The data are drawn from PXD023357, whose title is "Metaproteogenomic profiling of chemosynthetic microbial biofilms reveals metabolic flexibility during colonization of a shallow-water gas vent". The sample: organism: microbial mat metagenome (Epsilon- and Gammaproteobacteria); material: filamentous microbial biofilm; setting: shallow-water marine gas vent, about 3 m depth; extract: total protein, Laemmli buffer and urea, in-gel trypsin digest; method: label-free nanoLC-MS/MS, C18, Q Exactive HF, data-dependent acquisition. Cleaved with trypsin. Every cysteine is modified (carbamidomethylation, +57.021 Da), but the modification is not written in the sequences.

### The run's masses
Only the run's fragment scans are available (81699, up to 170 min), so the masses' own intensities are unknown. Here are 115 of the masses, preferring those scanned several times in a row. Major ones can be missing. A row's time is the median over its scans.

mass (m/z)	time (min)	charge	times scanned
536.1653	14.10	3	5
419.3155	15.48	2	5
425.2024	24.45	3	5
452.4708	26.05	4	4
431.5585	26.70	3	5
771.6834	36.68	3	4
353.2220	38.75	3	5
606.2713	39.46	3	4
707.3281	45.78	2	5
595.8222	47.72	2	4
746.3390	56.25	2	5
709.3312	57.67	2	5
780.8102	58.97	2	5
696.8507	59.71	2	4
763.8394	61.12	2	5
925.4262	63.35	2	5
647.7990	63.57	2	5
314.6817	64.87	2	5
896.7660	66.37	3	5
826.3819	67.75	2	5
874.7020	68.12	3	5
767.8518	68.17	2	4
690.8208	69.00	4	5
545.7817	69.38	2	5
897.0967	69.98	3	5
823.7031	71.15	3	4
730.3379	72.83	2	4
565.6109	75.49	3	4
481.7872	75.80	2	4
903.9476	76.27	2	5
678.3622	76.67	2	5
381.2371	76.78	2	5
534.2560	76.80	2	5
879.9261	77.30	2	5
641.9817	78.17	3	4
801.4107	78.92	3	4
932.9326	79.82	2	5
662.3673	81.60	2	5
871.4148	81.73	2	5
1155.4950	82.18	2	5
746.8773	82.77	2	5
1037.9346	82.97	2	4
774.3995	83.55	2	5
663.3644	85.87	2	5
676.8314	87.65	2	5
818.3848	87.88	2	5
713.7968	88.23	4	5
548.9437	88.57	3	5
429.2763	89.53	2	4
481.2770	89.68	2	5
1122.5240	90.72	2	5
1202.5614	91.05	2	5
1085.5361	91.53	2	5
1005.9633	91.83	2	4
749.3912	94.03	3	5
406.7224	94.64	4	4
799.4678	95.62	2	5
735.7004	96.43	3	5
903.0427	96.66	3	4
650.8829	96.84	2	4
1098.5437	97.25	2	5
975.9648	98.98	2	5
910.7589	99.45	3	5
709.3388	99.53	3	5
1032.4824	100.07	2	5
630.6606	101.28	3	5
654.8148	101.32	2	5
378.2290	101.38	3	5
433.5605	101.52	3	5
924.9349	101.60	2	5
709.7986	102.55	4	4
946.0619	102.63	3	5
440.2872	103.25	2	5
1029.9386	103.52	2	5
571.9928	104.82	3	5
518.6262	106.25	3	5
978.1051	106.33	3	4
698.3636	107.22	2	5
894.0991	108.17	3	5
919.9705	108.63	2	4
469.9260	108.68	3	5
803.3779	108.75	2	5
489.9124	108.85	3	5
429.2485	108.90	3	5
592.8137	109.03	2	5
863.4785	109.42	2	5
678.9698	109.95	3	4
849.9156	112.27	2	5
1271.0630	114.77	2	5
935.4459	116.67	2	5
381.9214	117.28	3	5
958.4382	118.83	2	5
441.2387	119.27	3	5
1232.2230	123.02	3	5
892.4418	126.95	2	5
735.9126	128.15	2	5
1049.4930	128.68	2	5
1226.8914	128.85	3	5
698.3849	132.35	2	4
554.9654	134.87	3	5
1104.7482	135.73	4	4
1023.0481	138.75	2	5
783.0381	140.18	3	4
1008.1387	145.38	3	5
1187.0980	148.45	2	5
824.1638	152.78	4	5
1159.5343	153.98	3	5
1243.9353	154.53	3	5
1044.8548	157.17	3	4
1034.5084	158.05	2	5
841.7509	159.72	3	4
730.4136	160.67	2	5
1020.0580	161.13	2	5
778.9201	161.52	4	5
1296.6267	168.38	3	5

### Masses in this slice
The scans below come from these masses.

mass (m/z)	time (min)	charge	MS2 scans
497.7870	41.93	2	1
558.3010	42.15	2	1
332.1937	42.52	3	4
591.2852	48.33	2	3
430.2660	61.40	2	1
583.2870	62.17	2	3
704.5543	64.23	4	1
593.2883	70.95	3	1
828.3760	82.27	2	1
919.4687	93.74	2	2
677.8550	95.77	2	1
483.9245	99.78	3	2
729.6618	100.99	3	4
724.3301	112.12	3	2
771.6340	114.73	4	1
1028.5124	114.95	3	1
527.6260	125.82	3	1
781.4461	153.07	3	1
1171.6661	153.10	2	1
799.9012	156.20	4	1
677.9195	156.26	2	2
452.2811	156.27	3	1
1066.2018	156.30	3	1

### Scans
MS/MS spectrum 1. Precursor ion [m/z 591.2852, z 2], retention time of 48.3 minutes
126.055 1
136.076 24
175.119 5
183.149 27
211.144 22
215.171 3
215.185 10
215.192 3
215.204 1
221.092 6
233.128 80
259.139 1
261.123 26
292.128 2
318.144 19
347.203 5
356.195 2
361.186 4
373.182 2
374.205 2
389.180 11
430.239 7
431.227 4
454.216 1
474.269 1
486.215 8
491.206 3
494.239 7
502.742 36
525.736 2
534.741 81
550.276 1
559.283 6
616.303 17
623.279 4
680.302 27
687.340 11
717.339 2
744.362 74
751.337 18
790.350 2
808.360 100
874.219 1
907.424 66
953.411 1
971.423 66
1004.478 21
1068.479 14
Peptide: IPYGAGEM(+15.99)ATR [firm]
Peak assignments: 136.076 (Imm-Y) | 175.119 (y1) | 183.149 (a2) | 211.144 (b2) | 221.092 (internal YG) | 233.128 (internal PY-CO) | 259.139 (y2-NH3) | 261.123 (internal PY) | 292.128 (internal YGA) | 318.144 (internal PYG) | 347.203 (y3) | 356.195 (b3-H2O) | 374.205 (b3) | 389.180 (internal PYGA) | 430.239 (y4-CH4SO) | 431.227 (b4) | 454.216 (y9-CH4SO++) | 486.215 (y9++) | 494.239 (y4) | 502.742 (y10-CH4SO++) | 525.736 (y10-H2O++) | 534.741 (y10++) | 559.283 (b6) | 616.303 (y6-CH4SO) | 623.279 (y5) | 680.302 (y6) | 687.340 (y7-CH4SO) | 744.362 (y8-CH4SO) | 751.337 (y7) | 790.350 (y8-H2O) | 808.360 (y8) | 907.424 (y9-CH4SO) | 953.411 (y9-H2O) | 971.423 (y9) | 1004.478 (y10-CH4SO) | 1068.479 (y10)

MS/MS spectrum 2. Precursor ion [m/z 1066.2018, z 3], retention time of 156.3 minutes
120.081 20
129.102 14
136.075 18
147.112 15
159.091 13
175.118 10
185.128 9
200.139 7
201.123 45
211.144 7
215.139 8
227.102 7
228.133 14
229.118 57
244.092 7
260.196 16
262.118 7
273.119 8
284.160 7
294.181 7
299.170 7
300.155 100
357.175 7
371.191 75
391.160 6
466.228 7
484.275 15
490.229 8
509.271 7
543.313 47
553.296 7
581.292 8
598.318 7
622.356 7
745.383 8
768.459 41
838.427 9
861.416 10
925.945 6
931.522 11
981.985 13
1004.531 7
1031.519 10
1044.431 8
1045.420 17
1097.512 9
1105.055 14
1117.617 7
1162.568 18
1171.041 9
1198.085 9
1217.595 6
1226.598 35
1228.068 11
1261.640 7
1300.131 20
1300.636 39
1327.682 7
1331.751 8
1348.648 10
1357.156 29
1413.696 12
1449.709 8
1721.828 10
Peptide: DLAALNFGADFVLQSFCHTSAYPKPADIK [firm]
Peak assignments: 120.081 (Imm-F) | 129.102 (y1-H2O) | 136.075 (Imm-Y) | 147.112 (y1) | 185.128 (internal LA) | 200.139 (internal LN-CO) | 201.123 (a2) | 228.133 (internal LN) | 229.118 (b2) | 244.092 (internal GAD) | 260.196 (y2) | 262.118 (internal NF) | 299.170 (internal ALN) | 300.155 (b3) | 371.191 (b4) | 391.160 (internal FGAD) | 484.275 (b5) | 509.271 (internal PKPAD) | 543.313 (y5) | 581.292 (b6-NH3) | 598.318 (b6) | 622.356 (internal PKPADI) | 745.383 (b7) | 768.459 (y7) | 861.416 (y15++) | 931.522 (y8) | 981.985 (y17++) | 1031.519 (y18++) | 1105.055 (y19++) | 1162.568 (y20++) | 1198.085 (y21++) | 1226.598 (y22++) | 1300.131 (y23++) | 1300.636 (y23++ iso1) | 1348.648 (y24-NH3++) | 1357.156 (y24++) | 1413.696 (y25++) | 1721.828 (y15)

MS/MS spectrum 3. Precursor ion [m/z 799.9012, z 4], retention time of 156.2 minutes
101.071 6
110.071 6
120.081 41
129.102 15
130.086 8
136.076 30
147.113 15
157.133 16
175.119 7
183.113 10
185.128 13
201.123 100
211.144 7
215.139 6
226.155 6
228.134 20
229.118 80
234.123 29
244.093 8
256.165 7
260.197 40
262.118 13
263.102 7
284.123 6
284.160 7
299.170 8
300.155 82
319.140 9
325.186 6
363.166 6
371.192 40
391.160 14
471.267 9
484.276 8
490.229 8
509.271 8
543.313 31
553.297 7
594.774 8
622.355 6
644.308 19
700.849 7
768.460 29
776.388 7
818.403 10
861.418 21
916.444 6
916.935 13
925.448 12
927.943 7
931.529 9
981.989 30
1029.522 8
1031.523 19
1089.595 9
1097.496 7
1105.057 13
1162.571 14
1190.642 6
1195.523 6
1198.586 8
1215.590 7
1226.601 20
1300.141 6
Same neutral mass as scan 2, in a different charge state and at about the same time. Shared peaks include that scan's y8, y15++, y17++, y18++, y19++, y20++, y22++ and y23++.
Peptide: DLAALNFGADFVLQSFCHTSAYPKPADIK [firm]
Peak assignments: 101.071 (Imm-Q) | 110.071 (Imm-H) | 120.081 (Imm-F) | 129.102 (y1-H2O) | 130.086 (y1-NH3) | 136.076 (Imm-Y) | 147.113 (y1) | 157.133 (internal LA-CO) | 185.128 (internal LA) | 201.123 (a2) | 226.155 (internal PK) | 228.134 (internal LN) | 229.118 (b2) | 234.123 (internal NF-CO) | 244.093 (internal GAD) | 256.165 (internal LAA) | 260.197 (y2) | 262.118 (internal NF) | 263.102 (internal DF) | 284.123 (internal PAD) | 299.170 (internal ALN) | 300.155 (b3) | 319.140 (internal NFG) | 363.166 (internal QSF) | 371.192 (b4) | 391.160 (internal FGAD) | 484.276 (b5) | 509.271 (internal PKPAD) | 543.313 (y5) | 622.355 (internal PKPADI) | 768.460 (y7) | 861.418 (y15++) | 916.444 (y16-H2O++) | 916.935 (y16-NH3++) | 925.448 (y16++) | 931.529 (y8) | 981.989 (y17++) | 1031.523 (y18++) | 1089.595 (y10) | 1105.057 (y19++) | 1162.571 (y20++) | 1190.642 (y11) | 1226.601 (y22++) | 1300.141 (y23++)

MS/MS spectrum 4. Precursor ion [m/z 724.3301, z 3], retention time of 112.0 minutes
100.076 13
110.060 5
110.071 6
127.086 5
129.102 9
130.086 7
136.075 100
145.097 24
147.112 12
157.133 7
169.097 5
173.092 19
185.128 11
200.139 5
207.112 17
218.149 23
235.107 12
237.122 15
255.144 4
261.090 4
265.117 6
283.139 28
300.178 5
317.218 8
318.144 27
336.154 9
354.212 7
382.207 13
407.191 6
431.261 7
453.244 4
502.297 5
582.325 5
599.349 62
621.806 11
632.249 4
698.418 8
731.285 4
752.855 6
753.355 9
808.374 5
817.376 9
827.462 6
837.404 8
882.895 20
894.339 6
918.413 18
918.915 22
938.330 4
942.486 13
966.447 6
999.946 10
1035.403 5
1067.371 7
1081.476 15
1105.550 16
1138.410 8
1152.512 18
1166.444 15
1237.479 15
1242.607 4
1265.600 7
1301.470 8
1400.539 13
Peptide: ATYAMEFDHYDEVPANVAK [firm]
Peak assignments: 110.071 (Imm-H) | 129.102 (y1-H2O) | 130.086 (y1-NH3) | 136.075 (Imm-Y) | 145.097 (a2) | 147.112 (y1) | 169.097 (internal PA) | 173.092 (b2) | 200.139 (y2-H2O) | 207.112 (internal YA-CO) | 218.149 (y2) | 235.107 (internal YA) | 237.122 (internal TY-CO) | 261.090 (internal ME) | 265.117 (internal TY) | 283.139 (internal PAN) | 300.178 (y6++) | 317.218 (y3) | 318.144 (b3-H2O) | 336.154 (b3) | 382.207 (internal VPAN) | 407.191 (b4) | 431.261 (y4) | 453.244 (internal PANVA) | 502.297 (y5) | 582.325 (y6-NH3) | 599.349 (y6) | 621.806 (y11++) | 698.418 (y7) | 752.855 (y13++) | 753.355 (y13++ iso1) | 808.374 (y14-H2O++) | 817.376 (y14++) | 827.462 (y8) | 882.895 (y15++) | 918.413 (y16++) | 918.915 (y16++ iso1) | 942.486 (y9) | 999.946 (y17++) | 1105.550 (y10) | 1242.607 (y11)

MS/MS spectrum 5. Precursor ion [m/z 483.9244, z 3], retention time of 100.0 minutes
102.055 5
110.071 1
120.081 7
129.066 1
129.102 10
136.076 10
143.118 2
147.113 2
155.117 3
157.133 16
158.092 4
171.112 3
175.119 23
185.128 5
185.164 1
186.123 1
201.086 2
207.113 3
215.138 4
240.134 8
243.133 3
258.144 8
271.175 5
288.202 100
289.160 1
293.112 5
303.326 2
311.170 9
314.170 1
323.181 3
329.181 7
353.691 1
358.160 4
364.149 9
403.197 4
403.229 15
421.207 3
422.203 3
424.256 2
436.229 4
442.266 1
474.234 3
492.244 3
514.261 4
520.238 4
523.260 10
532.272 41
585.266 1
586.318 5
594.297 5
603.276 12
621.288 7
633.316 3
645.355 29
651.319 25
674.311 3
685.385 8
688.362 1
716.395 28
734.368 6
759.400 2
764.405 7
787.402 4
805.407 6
Peptide: EKYEALAIEDIR [good]
Peak assignments: 102.055 (a1) | 136.076 (Imm-Y) | 157.133 (internal AL-CO) | 158.092 (y1-NH3) | 175.119 (y1) | 185.128 (internal AL) | 201.086 (internal EA) | 215.138 (internal IE-CO) | 240.134 (b2-H2O) | 243.133 (internal IE) | 258.144 (b2) | 271.175 (y2-NH3) | 288.202 (y2) | 293.112 (internal YE) | 314.170 (internal EAL) | 323.181 (y5++) | 358.160 (internal IED) | 364.149 (internal YEA) | 403.197 (b3-H2O) | 403.229 (y3) | 421.207 (b3) | 492.244 (internal KYEA) | 514.261 (y4-H2O) | 532.272 (y4) | 603.276 (b5-H2O) | 621.288 (b5) | 645.355 (y5) | 716.395 (y6) | 734.368 (b6) | 787.402 (b7-H2O) | 805.407 (b7)

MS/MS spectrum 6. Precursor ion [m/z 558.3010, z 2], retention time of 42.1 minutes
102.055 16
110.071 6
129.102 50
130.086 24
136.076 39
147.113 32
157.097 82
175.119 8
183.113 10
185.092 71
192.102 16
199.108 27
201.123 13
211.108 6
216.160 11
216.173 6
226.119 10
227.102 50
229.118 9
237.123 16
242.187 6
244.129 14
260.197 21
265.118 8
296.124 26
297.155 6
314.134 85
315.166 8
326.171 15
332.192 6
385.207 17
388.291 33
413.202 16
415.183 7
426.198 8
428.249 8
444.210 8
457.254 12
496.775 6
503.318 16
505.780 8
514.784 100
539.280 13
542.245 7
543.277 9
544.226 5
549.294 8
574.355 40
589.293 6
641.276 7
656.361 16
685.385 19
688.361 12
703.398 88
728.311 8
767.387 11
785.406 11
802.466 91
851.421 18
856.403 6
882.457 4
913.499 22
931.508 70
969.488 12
Peptide: no confident match

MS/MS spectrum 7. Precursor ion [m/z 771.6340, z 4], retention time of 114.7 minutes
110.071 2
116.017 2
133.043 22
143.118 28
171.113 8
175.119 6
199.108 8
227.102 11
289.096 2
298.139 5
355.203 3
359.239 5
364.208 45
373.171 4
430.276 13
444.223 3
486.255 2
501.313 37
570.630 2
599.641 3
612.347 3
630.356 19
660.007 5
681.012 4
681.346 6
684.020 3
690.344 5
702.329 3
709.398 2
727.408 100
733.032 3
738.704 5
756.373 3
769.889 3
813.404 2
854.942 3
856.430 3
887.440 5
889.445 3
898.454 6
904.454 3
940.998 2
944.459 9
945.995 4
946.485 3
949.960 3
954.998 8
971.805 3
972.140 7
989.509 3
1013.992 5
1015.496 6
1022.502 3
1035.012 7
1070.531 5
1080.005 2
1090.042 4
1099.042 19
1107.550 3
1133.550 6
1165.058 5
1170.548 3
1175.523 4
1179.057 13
Peptide: GISDLTDKKEILEEHSLCAGCPEAAALR [firm]
Peak assignments: 110.071 (Imm-H) | 133.043 (Imm-C(cam)) | 143.118 (a2) | 171.113 (b2) | 175.119 (y1) | 199.108 (internal PE-CO) | 227.102 (internal PE) | 289.096 (internal CAG) | 298.139 (internal PEA) | 355.203 (y7-H2O++) | 359.239 (y3) | 364.208 (y7++) | 373.171 (b4) | 430.276 (y4) | 444.223 (y8++) | 486.255 (b5) | 501.313 (y5) | 612.347 (y6-H2O) | 630.356 (y6) | 690.344 (b18+++) | 702.329 (b7) | 709.398 (y7-H2O) | 727.408 (y7) | 733.032 (b20+++) | 813.404 (b8-NH3) | 854.942 (b15++) | 887.440 (y8) | 889.445 (b16-H2O++) | 898.454 (b16++) | 904.454 (y24+++) | 944.459 (y9) | 945.995 (b17-H2O++) | 946.485 (b17-NH3++) | 954.998 (b17++) | 971.805 (y26+++) | 972.140 (y26+++ iso1) | 1015.496 (y10) | 1035.012 (b18++) | 1070.531 (b19++) | 1090.042 (b20-H2O++) | 1099.042 (b20++) | 1170.548 (b21-NH3++) | 1175.523 (y11) | 1179.057 (b21++)

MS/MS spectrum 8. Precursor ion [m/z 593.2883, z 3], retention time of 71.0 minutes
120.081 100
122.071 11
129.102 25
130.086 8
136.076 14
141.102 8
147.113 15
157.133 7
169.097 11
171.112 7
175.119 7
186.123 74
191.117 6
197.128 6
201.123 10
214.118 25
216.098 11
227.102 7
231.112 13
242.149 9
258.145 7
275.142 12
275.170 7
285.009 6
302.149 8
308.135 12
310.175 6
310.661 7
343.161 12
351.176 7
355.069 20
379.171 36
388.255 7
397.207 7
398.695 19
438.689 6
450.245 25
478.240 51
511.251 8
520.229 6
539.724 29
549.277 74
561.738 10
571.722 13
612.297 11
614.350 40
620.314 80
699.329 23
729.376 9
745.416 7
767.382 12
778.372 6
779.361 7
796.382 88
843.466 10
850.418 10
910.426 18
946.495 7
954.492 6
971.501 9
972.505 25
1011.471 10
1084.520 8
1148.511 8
Peptide: unassigned

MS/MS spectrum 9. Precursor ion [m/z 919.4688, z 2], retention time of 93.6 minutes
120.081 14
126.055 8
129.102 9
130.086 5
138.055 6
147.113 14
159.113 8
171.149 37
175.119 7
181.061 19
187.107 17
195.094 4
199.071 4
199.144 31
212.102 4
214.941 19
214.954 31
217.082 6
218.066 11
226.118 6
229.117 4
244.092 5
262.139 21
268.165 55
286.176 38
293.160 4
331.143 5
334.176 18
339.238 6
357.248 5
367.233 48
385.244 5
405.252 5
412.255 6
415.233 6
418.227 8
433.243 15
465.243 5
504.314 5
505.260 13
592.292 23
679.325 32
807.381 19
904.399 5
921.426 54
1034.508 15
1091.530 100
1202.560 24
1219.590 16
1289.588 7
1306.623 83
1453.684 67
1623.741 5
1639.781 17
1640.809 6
Peptide: VVSVFSQGINQSSSGVDK [firm]
Peak assignments: 120.081 (Imm-F) | 129.102 (y1-H2O) | 130.086 (y1-NH3) | 147.113 (y1) | 159.113 (internal VS-CO) | 171.149 (a2) | 187.107 (internal VS) | 199.144 (b2) | 262.139 (y2) | 268.165 (b3-H2O) | 286.176 (b3) | 334.176 (internal SVF) | 357.248 (a4) | 367.233 (b4-H2O) | 385.244 (b4) | 418.227 (y4) | 433.243 (internal VSVF) | 505.260 (y5) | 592.292 (y6) | 679.325 (y7) | 807.381 (y8) | 904.399 (y9-NH3) | 921.426 (y9) | 1034.508 (y10) | 1091.530 (y11) | 1202.560 (y12-NH3) | 1219.590 (y12) | 1289.588 (y13-NH3) | 1306.623 (y13) | 1453.684 (y14) | 1639.781 (y16)

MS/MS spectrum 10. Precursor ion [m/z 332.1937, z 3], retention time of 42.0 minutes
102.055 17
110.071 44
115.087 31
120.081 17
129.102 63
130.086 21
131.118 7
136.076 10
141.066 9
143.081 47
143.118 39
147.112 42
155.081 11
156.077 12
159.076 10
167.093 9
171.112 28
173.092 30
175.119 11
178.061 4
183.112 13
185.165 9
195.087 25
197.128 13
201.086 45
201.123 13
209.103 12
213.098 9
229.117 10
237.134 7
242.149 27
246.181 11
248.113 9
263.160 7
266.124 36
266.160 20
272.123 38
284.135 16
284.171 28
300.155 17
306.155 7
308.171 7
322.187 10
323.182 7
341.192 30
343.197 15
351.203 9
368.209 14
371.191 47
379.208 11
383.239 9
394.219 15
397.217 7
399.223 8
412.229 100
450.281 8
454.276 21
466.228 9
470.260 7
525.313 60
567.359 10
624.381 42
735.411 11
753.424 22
Peptide: VAAEVIAGHK [firm]
Peak assignments: 102.055 (Imm-E) | 110.071 (Imm-H) | 115.087 (internal AA-CO) | 129.102 (y1-H2O) | 130.086 (y1-NH3) | 143.081 (internal AA) | 143.118 (a2) | 147.112 (y1) | 167.093 (internal GH-CO) | 171.112 (b2) | 173.092 (internal AE-CO) | 195.087 (internal GH) | 201.086 (internal AE) | 201.123 (internal EV-CO) | 229.117 (internal EV) | 242.149 (b3) | 263.160 (y5++) | 266.124 (internal AGH) | 266.160 (y2-H2O) | 272.123 (internal AAE) | 284.171 (y2) | 300.155 (internal AEV) | 323.182 (y3-H2O) | 341.192 (y3) | 343.197 (a4) | 368.209 (y7-H2O++) | 371.191 (b4) | 379.208 (internal IAGH) | 394.219 (y4-H2O) | 412.229 (y4) | 470.260 (b5) | 525.313 (y5) | 624.381 (y6) | 735.411 (y7-H2O) | 753.424 (y7)

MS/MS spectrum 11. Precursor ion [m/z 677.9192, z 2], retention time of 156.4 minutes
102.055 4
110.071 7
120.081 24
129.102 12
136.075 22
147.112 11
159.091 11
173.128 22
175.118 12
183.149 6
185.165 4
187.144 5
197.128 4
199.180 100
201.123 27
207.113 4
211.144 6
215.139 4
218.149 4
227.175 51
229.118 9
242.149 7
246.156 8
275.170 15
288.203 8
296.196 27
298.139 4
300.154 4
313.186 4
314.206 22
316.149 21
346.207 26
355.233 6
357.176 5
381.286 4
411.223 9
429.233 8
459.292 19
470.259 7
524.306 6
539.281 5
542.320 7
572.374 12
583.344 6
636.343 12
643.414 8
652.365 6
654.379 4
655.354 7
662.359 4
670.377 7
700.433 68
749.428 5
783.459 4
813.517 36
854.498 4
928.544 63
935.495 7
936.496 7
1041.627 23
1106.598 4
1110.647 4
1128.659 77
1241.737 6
Peptide: LLSLDLAGLLAGAK [good]
Peak assignments: 129.102 (y1-H2O) | 147.112 (y1) | 199.180 (a2) | 201.123 (y2-NH3) | 218.149 (y2) | 227.175 (b2) | 229.118 (internal LD) | 242.149 (internal LAG) | 275.170 (y3) | 296.196 (b3-H2O) | 298.139 (internal SLD-H2O) | 300.154 (internal DLA) | 313.186 (internal LAGA) | 314.206 (b3) | 316.149 (internal SLD) | 346.207 (y4) | 355.233 (internal LAGL) | 357.176 (internal DLAG) | 429.233 (internal LSLD) | 459.292 (y5) | 524.306 (b5-H2O) | 542.320 (b5) | 572.374 (y6) | 700.433 (y8) | 783.459 (b8) | 813.517 (y9) | 928.544 (y10) | 1041.627 (y11) | 1110.647 (y12-H2O) | 1128.659 (y12) | 1241.737 (y13)

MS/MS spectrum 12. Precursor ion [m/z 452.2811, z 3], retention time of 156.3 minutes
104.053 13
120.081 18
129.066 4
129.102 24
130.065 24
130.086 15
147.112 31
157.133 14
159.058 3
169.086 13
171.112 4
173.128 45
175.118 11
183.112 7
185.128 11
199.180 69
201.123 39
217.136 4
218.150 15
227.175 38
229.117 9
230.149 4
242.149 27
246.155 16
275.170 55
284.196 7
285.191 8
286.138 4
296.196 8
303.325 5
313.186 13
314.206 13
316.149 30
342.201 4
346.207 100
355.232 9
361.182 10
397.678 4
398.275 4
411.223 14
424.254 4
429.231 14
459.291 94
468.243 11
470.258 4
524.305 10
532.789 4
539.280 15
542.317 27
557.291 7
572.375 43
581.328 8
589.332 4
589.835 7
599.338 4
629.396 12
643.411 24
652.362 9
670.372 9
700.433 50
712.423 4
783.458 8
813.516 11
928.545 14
The same neutral mass as scan 11, in a different charge state and at about the same time. The peaks in common include scan 11's y2, y3, y4, y5, y6, y8, y9 and y10.
Peptide: LLSLDLAGLLAGAK [firm]
Peak assignments: 129.066 (internal AG) | 129.102 (y1-H2O) | 130.086 (y1-NH3) | 147.112 (y1) | 157.133 (internal LA-CO) | 171.112 (internal GL) | 185.128 (internal LA) | 199.180 (a2) | 201.123 (y2-NH3) | 218.150 (y2) | 227.175 (b2) | 229.117 (internal LD) | 230.149 (y5++) | 242.149 (internal LAG) | 275.170 (y3) | 284.196 (internal GLL) | 296.196 (b3-H2O) | 313.186 (internal LAGA) | 314.206 (b3) | 316.149 (internal SLD) | 342.201 (internal LDL) | 346.207 (y4) | 355.232 (internal LAGL) | 429.231 (internal LSLD) | 459.291 (y5) | 524.305 (b5-H2O) | 542.317 (b5) | 572.375 (y6) | 629.396 (y7) | 700.433 (y8) | 783.458 (b8) | 813.516 (y9) | 928.545 (y10)

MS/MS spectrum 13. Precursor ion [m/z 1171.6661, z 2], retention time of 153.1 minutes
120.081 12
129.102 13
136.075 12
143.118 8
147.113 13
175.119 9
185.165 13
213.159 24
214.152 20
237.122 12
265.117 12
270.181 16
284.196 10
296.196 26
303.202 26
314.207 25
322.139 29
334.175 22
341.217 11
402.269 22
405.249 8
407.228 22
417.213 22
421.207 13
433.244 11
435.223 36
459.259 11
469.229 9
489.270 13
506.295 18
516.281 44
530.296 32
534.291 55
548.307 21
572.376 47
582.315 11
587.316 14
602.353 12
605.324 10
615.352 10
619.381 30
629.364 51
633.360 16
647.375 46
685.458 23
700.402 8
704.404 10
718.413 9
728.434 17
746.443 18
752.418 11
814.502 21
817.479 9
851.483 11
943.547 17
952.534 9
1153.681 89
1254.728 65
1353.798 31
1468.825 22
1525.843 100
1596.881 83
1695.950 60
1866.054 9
Peptide: LVTYGIVAGDVTPIEEIGLVGVK [firm]
Peak assignments: 129.102 (y1-H2O) | 136.075 (Imm-Y) | 147.113 (y1) | 185.165 (a2) | 213.159 (b2) | 237.122 (internal TY-CO) | 265.117 (internal TY) | 270.181 (internal GIV) | 284.196 (internal IVA) | 296.196 (b3-H2O) | 303.202 (y3) | 314.207 (b3) | 322.139 (internal TYG) | 334.175 (internal YGI) | 341.217 (internal GIVA) | 402.269 (y4) | 421.207 (internal VTYG) | 433.244 (internal YGIV) | 435.223 (internal TYGI) | 459.259 (b4-H2O) | 469.229 (internal PIEE) | 506.295 (a5) | 516.281 (b5-H2O) | 534.291 (b5) | 572.376 (y6) | 582.315 (internal PIEEI) | 619.381 (a6) | 629.364 (b6-H2O) | 647.375 (b6) | 685.458 (y7) | 728.434 (b7-H2O) | 746.443 (b7) | 814.502 (y8) | 817.479 (b8) | 943.547 (y9) | 1153.681 (y11) | 1254.728 (y12) | 1353.798 (y13) | 1468.825 (y14) | 1525.843 (y15) | 1596.881 (y16) | 1695.950 (y17) | 1866.054 (y19)

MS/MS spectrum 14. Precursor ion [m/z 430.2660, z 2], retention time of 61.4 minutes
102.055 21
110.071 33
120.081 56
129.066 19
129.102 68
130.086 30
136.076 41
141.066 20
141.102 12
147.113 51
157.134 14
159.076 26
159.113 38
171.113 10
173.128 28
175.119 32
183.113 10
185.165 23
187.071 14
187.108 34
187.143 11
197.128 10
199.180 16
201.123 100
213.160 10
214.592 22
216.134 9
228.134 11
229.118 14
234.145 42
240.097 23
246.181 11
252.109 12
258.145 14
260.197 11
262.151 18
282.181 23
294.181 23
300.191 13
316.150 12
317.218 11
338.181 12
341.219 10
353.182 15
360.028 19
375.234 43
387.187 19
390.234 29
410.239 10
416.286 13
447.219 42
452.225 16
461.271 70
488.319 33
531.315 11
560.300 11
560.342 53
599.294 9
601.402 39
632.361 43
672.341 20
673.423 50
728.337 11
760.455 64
Peptide: VSLVAGVSK [firm]
Peak assignments: 129.102 (y1-H2O) | 130.086 (y1-NH3) | 147.113 (y1) | 159.113 (a2) | 187.108 (b2) | 216.134 (y2-H2O) | 228.134 (internal VAG) | 234.145 (y2) | 282.181 (b3-H2O) | 300.191 (b3) | 341.219 (internal LVAG) | 390.234 (y4) | 461.271 (y5) | 560.342 (y6) | 673.423 (y7) | 760.455 (y8)

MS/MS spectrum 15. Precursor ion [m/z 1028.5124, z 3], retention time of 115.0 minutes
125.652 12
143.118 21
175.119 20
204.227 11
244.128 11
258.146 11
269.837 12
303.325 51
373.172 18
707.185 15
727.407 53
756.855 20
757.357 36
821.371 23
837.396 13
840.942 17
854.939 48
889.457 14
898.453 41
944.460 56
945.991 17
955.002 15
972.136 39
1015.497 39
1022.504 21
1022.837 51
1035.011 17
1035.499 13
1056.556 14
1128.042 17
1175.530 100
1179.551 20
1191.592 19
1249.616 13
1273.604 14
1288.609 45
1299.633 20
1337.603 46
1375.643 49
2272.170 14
Same neutral mass as scan 7, in a different charge state and at about the same time. Recurring here: that scan's b16++, b17++, b18++, y1, y7, y9, y10 and y11.
Peptide: GISDLTDKKEILEEHSLCAGCPEAAALR [good]
Peak assignments: 143.118 (a2) | 175.119 (y1) | 244.128 (internal DK) | 258.146 (b3) | 373.172 (b4) | 727.407 (y7) | 756.855 (y14++) | 757.357 (y14++ iso1) | 821.371 (y15++) | 854.939 (b15++) | 889.457 (b16-H2O++) | 898.453 (b16++) | 944.460 (y9) | 945.991 (b17-H2O++) | 955.002 (b17++) | 1015.497 (y10) | 1022.504 (parent-H2O+++) | 1022.837 (parent-NH3+++) | 1035.011 (b18++) | 1175.530 (y11) | 1191.592 (y21++) | 1288.609 (y12) | 1299.633 (y23++) | 1375.643 (y13)

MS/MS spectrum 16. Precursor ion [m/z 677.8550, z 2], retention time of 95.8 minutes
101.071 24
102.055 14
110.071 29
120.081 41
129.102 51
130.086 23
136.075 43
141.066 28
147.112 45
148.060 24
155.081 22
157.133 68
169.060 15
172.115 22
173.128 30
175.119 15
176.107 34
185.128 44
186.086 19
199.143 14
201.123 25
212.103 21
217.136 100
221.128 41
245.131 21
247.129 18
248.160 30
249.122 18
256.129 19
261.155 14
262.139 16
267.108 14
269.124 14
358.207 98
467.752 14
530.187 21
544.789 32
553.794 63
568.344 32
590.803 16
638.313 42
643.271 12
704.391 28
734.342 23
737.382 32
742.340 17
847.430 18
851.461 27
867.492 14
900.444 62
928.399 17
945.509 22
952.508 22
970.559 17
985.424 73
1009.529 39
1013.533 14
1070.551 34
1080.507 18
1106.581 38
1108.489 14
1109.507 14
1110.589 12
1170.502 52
Peptide: FTPGTFTNQITK [firm]
Peak assignments: 101.071 (Imm-Q) | 120.081 (Imm-F) | 129.102 (y1-H2O) | 130.086 (y1-NH3) | 147.112 (y1) | 221.128 (a2) | 248.160 (y2) | 249.122 (b2) | 256.129 (internal TPG) | 467.752 (y8-H2O++) | 544.789 (y10-H2O++) | 553.794 (y10++) | 704.391 (y6) | 851.461 (y7) | 952.508 (y8) | 1009.529 (y9) | 1106.581 (y10)

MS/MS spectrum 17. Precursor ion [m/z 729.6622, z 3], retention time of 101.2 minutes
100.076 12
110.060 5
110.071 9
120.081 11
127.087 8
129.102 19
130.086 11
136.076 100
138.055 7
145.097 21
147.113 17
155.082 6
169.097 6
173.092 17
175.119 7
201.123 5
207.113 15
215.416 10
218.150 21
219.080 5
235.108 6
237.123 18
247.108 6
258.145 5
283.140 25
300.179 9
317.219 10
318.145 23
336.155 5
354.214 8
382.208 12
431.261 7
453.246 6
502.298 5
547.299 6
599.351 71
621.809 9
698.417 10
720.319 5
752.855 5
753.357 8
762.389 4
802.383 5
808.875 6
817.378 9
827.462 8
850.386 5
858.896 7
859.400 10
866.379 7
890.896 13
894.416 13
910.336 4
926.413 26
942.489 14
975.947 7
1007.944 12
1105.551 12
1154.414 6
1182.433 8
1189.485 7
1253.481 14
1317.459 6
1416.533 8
Against scan 4, this peptide measures about 16.00 Da heavier. Recurring here: scan 4's y6++, y7, y8, y9, y10, y11++, y13++ and y14++. Moved by the same mass, divided by the ion's charge: that scan's y15++ to 890.896, y16++ to 926.413, y17++ to 1007.944.
Peptide: ATYAM(+15.99)EFDHYDEVPANVAK [firm]
Peak assignments: 110.071 (Imm-H) | 120.081 (Imm-F) | 129.102 (y1-H2O) | 130.086 (y1-NH3) | 136.076 (Imm-Y) | 145.097 (a2) | 147.113 (y1) | 155.082 (b2-H2O) | 169.097 (internal PA) | 173.092 (b2) | 201.123 (y2-NH3) | 207.113 (internal YA-CO) | 218.150 (y2) | 219.080 (internal AM(+15.99)) | 235.108 (internal YA) | 283.140 (internal PAN) | 300.179 (y6++) | 317.219 (y3) | 318.145 (b3-H2O) | 336.155 (b3) | 382.208 (internal VPAN) | 431.261 (y4) | 453.246 (internal PANVA) | 502.298 (y5) | 599.351 (y6) | 621.809 (y11++) | 698.417 (y7) | 752.855 (y13++) | 753.357 (y13++ iso1) | 817.378 (y14++) | 827.462 (y8) | 858.896 (y15-CH4SO++) | 859.400 (y15-CH4SO++ iso1) | 890.896 (y15++) | 894.416 (y16-CH4SO++) | 926.413 (y16++) | 942.489 (y9) | 975.947 (y17-CH4SO++) | 1007.944 (y17++) | 1105.551 (y10)

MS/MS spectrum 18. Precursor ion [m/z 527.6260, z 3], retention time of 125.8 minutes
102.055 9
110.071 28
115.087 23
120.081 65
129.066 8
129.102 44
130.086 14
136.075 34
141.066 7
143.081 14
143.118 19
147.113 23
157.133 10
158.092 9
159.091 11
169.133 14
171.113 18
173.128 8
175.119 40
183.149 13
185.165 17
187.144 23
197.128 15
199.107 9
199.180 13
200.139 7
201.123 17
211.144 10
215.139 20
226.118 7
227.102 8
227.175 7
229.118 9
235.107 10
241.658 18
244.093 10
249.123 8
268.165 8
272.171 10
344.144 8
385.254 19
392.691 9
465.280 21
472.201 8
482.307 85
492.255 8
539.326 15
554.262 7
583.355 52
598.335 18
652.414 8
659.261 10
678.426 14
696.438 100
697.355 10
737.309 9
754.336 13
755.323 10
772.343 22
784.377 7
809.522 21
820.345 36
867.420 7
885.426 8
Peptide: AAGTDENILLTPPIR [firm]
Peak assignments: 102.055 (Imm-E) | 115.087 (a2) | 129.066 (internal AG) | 143.081 (b2) | 158.092 (y1-NH3) | 171.113 (internal TP-CO) | 175.119 (y1) | 183.149 (internal PI-CO) | 187.144 (internal LT-CO) | 197.128 (internal LT-H2O) | 199.107 (internal TP) | 199.180 (internal IL-CO) | 211.144 (internal PI) | 215.139 (internal LT) | 227.175 (internal IL) | 241.658 (y4++) | 244.093 (internal EN) | 385.254 (y3) | 465.280 (y4-NH3) | 472.201 (internal DENI) | 482.307 (y4) | 583.355 (y5) | 659.261 (b7) | 678.426 (y6-H2O) | 696.438 (y6) | 754.336 (b8-H2O) | 755.323 (b8-NH3) | 772.343 (b8) | 809.522 (y7) | 867.420 (b9-H2O) | 885.426 (b9)

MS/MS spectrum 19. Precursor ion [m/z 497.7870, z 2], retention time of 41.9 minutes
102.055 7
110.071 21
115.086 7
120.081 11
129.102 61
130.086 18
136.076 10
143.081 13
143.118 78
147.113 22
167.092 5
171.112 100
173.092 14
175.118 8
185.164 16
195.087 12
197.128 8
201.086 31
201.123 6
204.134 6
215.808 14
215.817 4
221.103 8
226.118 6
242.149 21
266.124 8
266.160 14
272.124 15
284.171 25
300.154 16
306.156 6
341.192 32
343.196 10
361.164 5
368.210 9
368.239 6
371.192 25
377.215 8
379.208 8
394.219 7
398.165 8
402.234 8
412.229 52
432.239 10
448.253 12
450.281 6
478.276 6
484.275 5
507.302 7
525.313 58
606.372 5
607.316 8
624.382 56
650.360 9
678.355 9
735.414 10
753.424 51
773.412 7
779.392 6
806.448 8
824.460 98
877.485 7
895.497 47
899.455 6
The same neutral mass as scan 10, in a different charge state and at about the same time. Shared peaks include scan 10's b4, y1, y2, y3, y4, y5, y6 and y7.
Peptide: VAAEVIAGHK [firm]
Peak assignments: 102.055 (Imm-E) | 110.071 (Imm-H) | 115.086 (internal AA-CO) | 129.102 (y1-H2O) | 130.086 (y1-NH3) | 143.081 (internal AA) | 143.118 (a2) | 147.113 (y1) | 167.092 (internal GH-CO) | 171.112 (b2) | 173.092 (internal AE-CO) | 195.087 (internal GH) | 201.086 (internal AE) | 242.149 (b3) | 266.124 (internal AGH) | 266.160 (y2-H2O) | 272.124 (internal AAE) | 284.171 (y2) | 300.154 (internal AEV) | 341.192 (y3) | 343.196 (a4) | 368.210 (y7-H2O++) | 371.192 (b4) | 377.215 (y7++) | 379.208 (internal IAGH) | 394.219 (y4-H2O) | 412.229 (y4) | 448.253 (y9++) | 525.313 (y5) | 624.382 (y6) | 735.414 (y7-H2O) | 753.424 (y7) | 806.448 (y8-H2O) | 824.460 (y8) | 877.485 (y9-H2O) | 895.497 (y9)

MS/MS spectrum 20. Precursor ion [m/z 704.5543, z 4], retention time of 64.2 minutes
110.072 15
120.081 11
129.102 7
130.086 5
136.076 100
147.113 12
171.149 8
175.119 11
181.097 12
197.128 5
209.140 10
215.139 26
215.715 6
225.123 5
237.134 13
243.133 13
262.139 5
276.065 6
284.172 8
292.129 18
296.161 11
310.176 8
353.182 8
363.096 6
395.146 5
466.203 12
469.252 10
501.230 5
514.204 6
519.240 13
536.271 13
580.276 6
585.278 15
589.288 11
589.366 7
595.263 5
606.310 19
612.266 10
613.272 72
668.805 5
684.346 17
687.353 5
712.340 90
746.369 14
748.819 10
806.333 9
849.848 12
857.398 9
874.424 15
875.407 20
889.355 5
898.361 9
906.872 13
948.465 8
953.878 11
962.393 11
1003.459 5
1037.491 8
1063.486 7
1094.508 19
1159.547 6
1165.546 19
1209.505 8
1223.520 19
Peptide: HVDGGFVYQNSDCICDNEVHNAHK [firm]
Peak assignments: 110.072 (Imm-H) | 120.081 (Imm-F) | 129.102 (y1-H2O) | 130.086 (y1-NH3) | 136.076 (Imm-Y) | 147.113 (y1) | 209.140 (a2) | 237.134 (b2) | 276.065 (internal DC) | 284.172 (y2) | 292.129 (internal YQ) | 363.096 (internal SDC) | 466.203 (b5) | 469.252 (y4) | 585.278 (a6) | 589.288 (y5-NH3) | 595.263 (b6-H2O) | 606.310 (y5) | 612.266 (y10++) | 613.272 (b6) | 668.805 (y11++) | 684.346 (a7) | 712.340 (b7) | 748.819 (y12++) | 806.333 (y13++) | 849.848 (y14++) | 857.398 (b8-H2O) | 875.407 (b8) | 898.361 (y15-NH3++) | 906.872 (y15++) | 948.465 (y8) | 962.393 (y16-NH3++) | 1003.459 (b9) | 1063.486 (y9) | 1223.520 (y10)

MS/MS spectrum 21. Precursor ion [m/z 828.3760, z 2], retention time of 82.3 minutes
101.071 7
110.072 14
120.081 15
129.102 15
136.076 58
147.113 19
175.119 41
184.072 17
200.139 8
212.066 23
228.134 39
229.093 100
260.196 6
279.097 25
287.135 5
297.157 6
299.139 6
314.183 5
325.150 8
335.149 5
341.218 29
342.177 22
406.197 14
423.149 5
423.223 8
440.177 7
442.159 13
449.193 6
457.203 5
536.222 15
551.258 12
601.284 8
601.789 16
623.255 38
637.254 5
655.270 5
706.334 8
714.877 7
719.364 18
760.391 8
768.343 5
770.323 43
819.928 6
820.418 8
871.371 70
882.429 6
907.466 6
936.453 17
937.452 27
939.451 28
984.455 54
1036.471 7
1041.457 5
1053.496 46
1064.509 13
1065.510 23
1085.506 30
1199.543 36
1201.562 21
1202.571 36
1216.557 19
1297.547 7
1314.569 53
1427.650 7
Peptide: NNIDNTLTFSSNCR [firm]
Peak assignments: 120.081 (Imm-F) | 175.119 (y1) | 200.139 (internal NI-CO) | 212.066 (b2-NH3) | 228.134 (internal NI) | 229.093 (b2) | 314.183 (a3) | 325.150 (b3-NH3) | 335.149 (y2) | 342.177 (b3) | 440.177 (b4-NH3) | 449.193 (y3) | 457.203 (b4) | 536.222 (y4) | 623.255 (y5) | 655.270 (b6-NH3) | 770.323 (y6) | 871.371 (y7) | 984.455 (y8) | 1085.506 (y9) | 1199.543 (y10) | 1297.547 (y11-NH3) | 1314.569 (y11) | 1427.650 (y12)

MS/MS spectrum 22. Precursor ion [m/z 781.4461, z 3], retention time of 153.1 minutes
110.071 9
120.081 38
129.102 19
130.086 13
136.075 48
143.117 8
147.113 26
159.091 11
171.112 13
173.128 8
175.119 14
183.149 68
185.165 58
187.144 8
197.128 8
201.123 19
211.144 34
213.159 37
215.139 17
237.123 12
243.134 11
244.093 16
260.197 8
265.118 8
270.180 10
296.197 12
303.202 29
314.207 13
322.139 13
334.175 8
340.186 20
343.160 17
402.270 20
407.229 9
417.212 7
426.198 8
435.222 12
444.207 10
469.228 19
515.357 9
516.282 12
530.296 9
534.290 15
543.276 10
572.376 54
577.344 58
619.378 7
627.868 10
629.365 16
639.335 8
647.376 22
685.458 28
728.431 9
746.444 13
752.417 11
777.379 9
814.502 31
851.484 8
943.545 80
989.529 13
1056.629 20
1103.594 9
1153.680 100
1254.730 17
The same neutral mass as scan 13, at another charge and at about the same time. The peaks in common include scan 13's y3, y4, y6, y7, y8, y9, y11 and y12.
Peptide: LVTYGIVAGDVTPIEEIGLVGVK [firm]
Peak assignments: 129.102 (y1-H2O) | 130.086 (y1-NH3) | 136.075 (Imm-Y) | 143.117 (internal GI-CO) | 147.113 (y1) | 171.112 (internal GI) | 173.128 (internal VT-CO) | 183.149 (internal PI-CO) | 185.165 (a2) | 201.123 (internal VT) | 211.144 (internal PI) | 213.159 (b2) | 215.139 (internal IE-CO) | 237.123 (internal TY-CO) | 243.134 (internal IE) | 244.093 (internal AGD) | 265.118 (internal TY) | 270.180 (internal GIV) | 296.197 (b3-H2O) | 303.202 (y3) | 314.207 (b3) | 322.139 (internal TYG) | 334.175 (internal YGI) | 340.186 (internal PIE) | 343.160 (internal VAGD) | 402.270 (y4) | 435.222 (internal TYGI) | 469.228 (internal PIEE) | 515.357 (y5) | 516.282 (b5-H2O) | 534.290 (b5) | 572.376 (y6) | 577.344 (y11++) | 619.378 (a6) | 627.868 (y12++) | 629.365 (b6-H2O) | 639.335 (internal PIEEIG) | 647.376 (b6) | 685.458 (y7) | 728.431 (b7-H2O) | 746.444 (b7) | 814.502 (y8) | 943.545 (y9) | 989.529 (b10) | 1056.629 (y10) | 1153.680 (y11) | 1254.730 (y12)

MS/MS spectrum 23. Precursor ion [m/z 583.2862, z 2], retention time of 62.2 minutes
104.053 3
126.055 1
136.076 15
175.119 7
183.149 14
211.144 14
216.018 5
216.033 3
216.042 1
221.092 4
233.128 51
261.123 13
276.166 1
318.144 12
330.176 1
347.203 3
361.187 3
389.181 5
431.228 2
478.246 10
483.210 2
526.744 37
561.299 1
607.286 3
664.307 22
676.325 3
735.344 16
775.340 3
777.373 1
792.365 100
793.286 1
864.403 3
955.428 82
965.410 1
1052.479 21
Relative to scan 1, the neutral mass is about 16.00 Da lighter. Shared peaks include that scan's b2, b4, y1 and y3. Shifted by that mass: that scan's y4 to 478.246, y5 to 607.286, y6 to 664.307, y7 to 735.344, y8 to 792.365.
Peptide: IPYGAGEMATR [firm]
Peak assignments: 104.053 (Imm-M) | 136.076 (Imm-Y) | 175.119 (y1) | 183.149 (a2) | 211.144 (b2) | 221.092 (internal YG) | 233.128 (internal PY-CO) | 261.123 (internal PY) | 276.166 (y2) | 318.144 (internal PYG) | 330.176 (y3-NH3) | 347.203 (y3) | 389.181 (internal PYGA) | 431.228 (b4) | 478.246 (y4) | 526.744 (y10++) | 607.286 (y5) | 664.307 (y6) | 735.344 (y7) | 775.340 (y8-NH3) | 792.365 (y8) | 955.428 (y9) | 1052.479 (y10)

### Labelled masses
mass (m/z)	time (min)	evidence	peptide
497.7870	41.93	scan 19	VAAEVIAGHK
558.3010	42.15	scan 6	unlabelled
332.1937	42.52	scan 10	VAAEVIAGHK
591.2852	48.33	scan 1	IPYGAGEM(+15.99)ATR
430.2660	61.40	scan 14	VSLVAGVSK
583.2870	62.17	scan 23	IPYGAGEMATR
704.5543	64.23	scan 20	HVDGGFVYQNSDCICDNEVHNAHK
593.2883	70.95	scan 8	unlabelled
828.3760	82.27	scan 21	NNIDNTLTFSSNCR
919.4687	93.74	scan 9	VVSVFSQGINQSSSGVDK
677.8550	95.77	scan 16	FTPGTFTNQITK
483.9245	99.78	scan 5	EKYEALAIEDIR
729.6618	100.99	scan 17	ATYAM(+15.99)EFDHYDEVPANVAK
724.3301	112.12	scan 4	ATYAMEFDHYDEVPANVAK
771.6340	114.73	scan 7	GISDLTDKKEILEEHSLCAGCPEAAALR
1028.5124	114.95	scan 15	GISDLTDKKEILEEHSLCAGCPEAAALR
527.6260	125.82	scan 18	AAGTDENILLTPPIR
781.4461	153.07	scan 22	LVTYGIVAGDVTPIEEIGLVGVK
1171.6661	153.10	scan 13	LVTYGIVAGDVTPIEEIGLVGVK
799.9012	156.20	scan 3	DLAALNFGADFVLQSFCHTSAYPKPADIK
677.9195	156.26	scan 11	LLSLDLAGLLAGAK
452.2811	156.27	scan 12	LLSLDLAGLLAGAK
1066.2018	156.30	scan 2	DLAALNFGADFVLQSFCHTSAYPKPADIK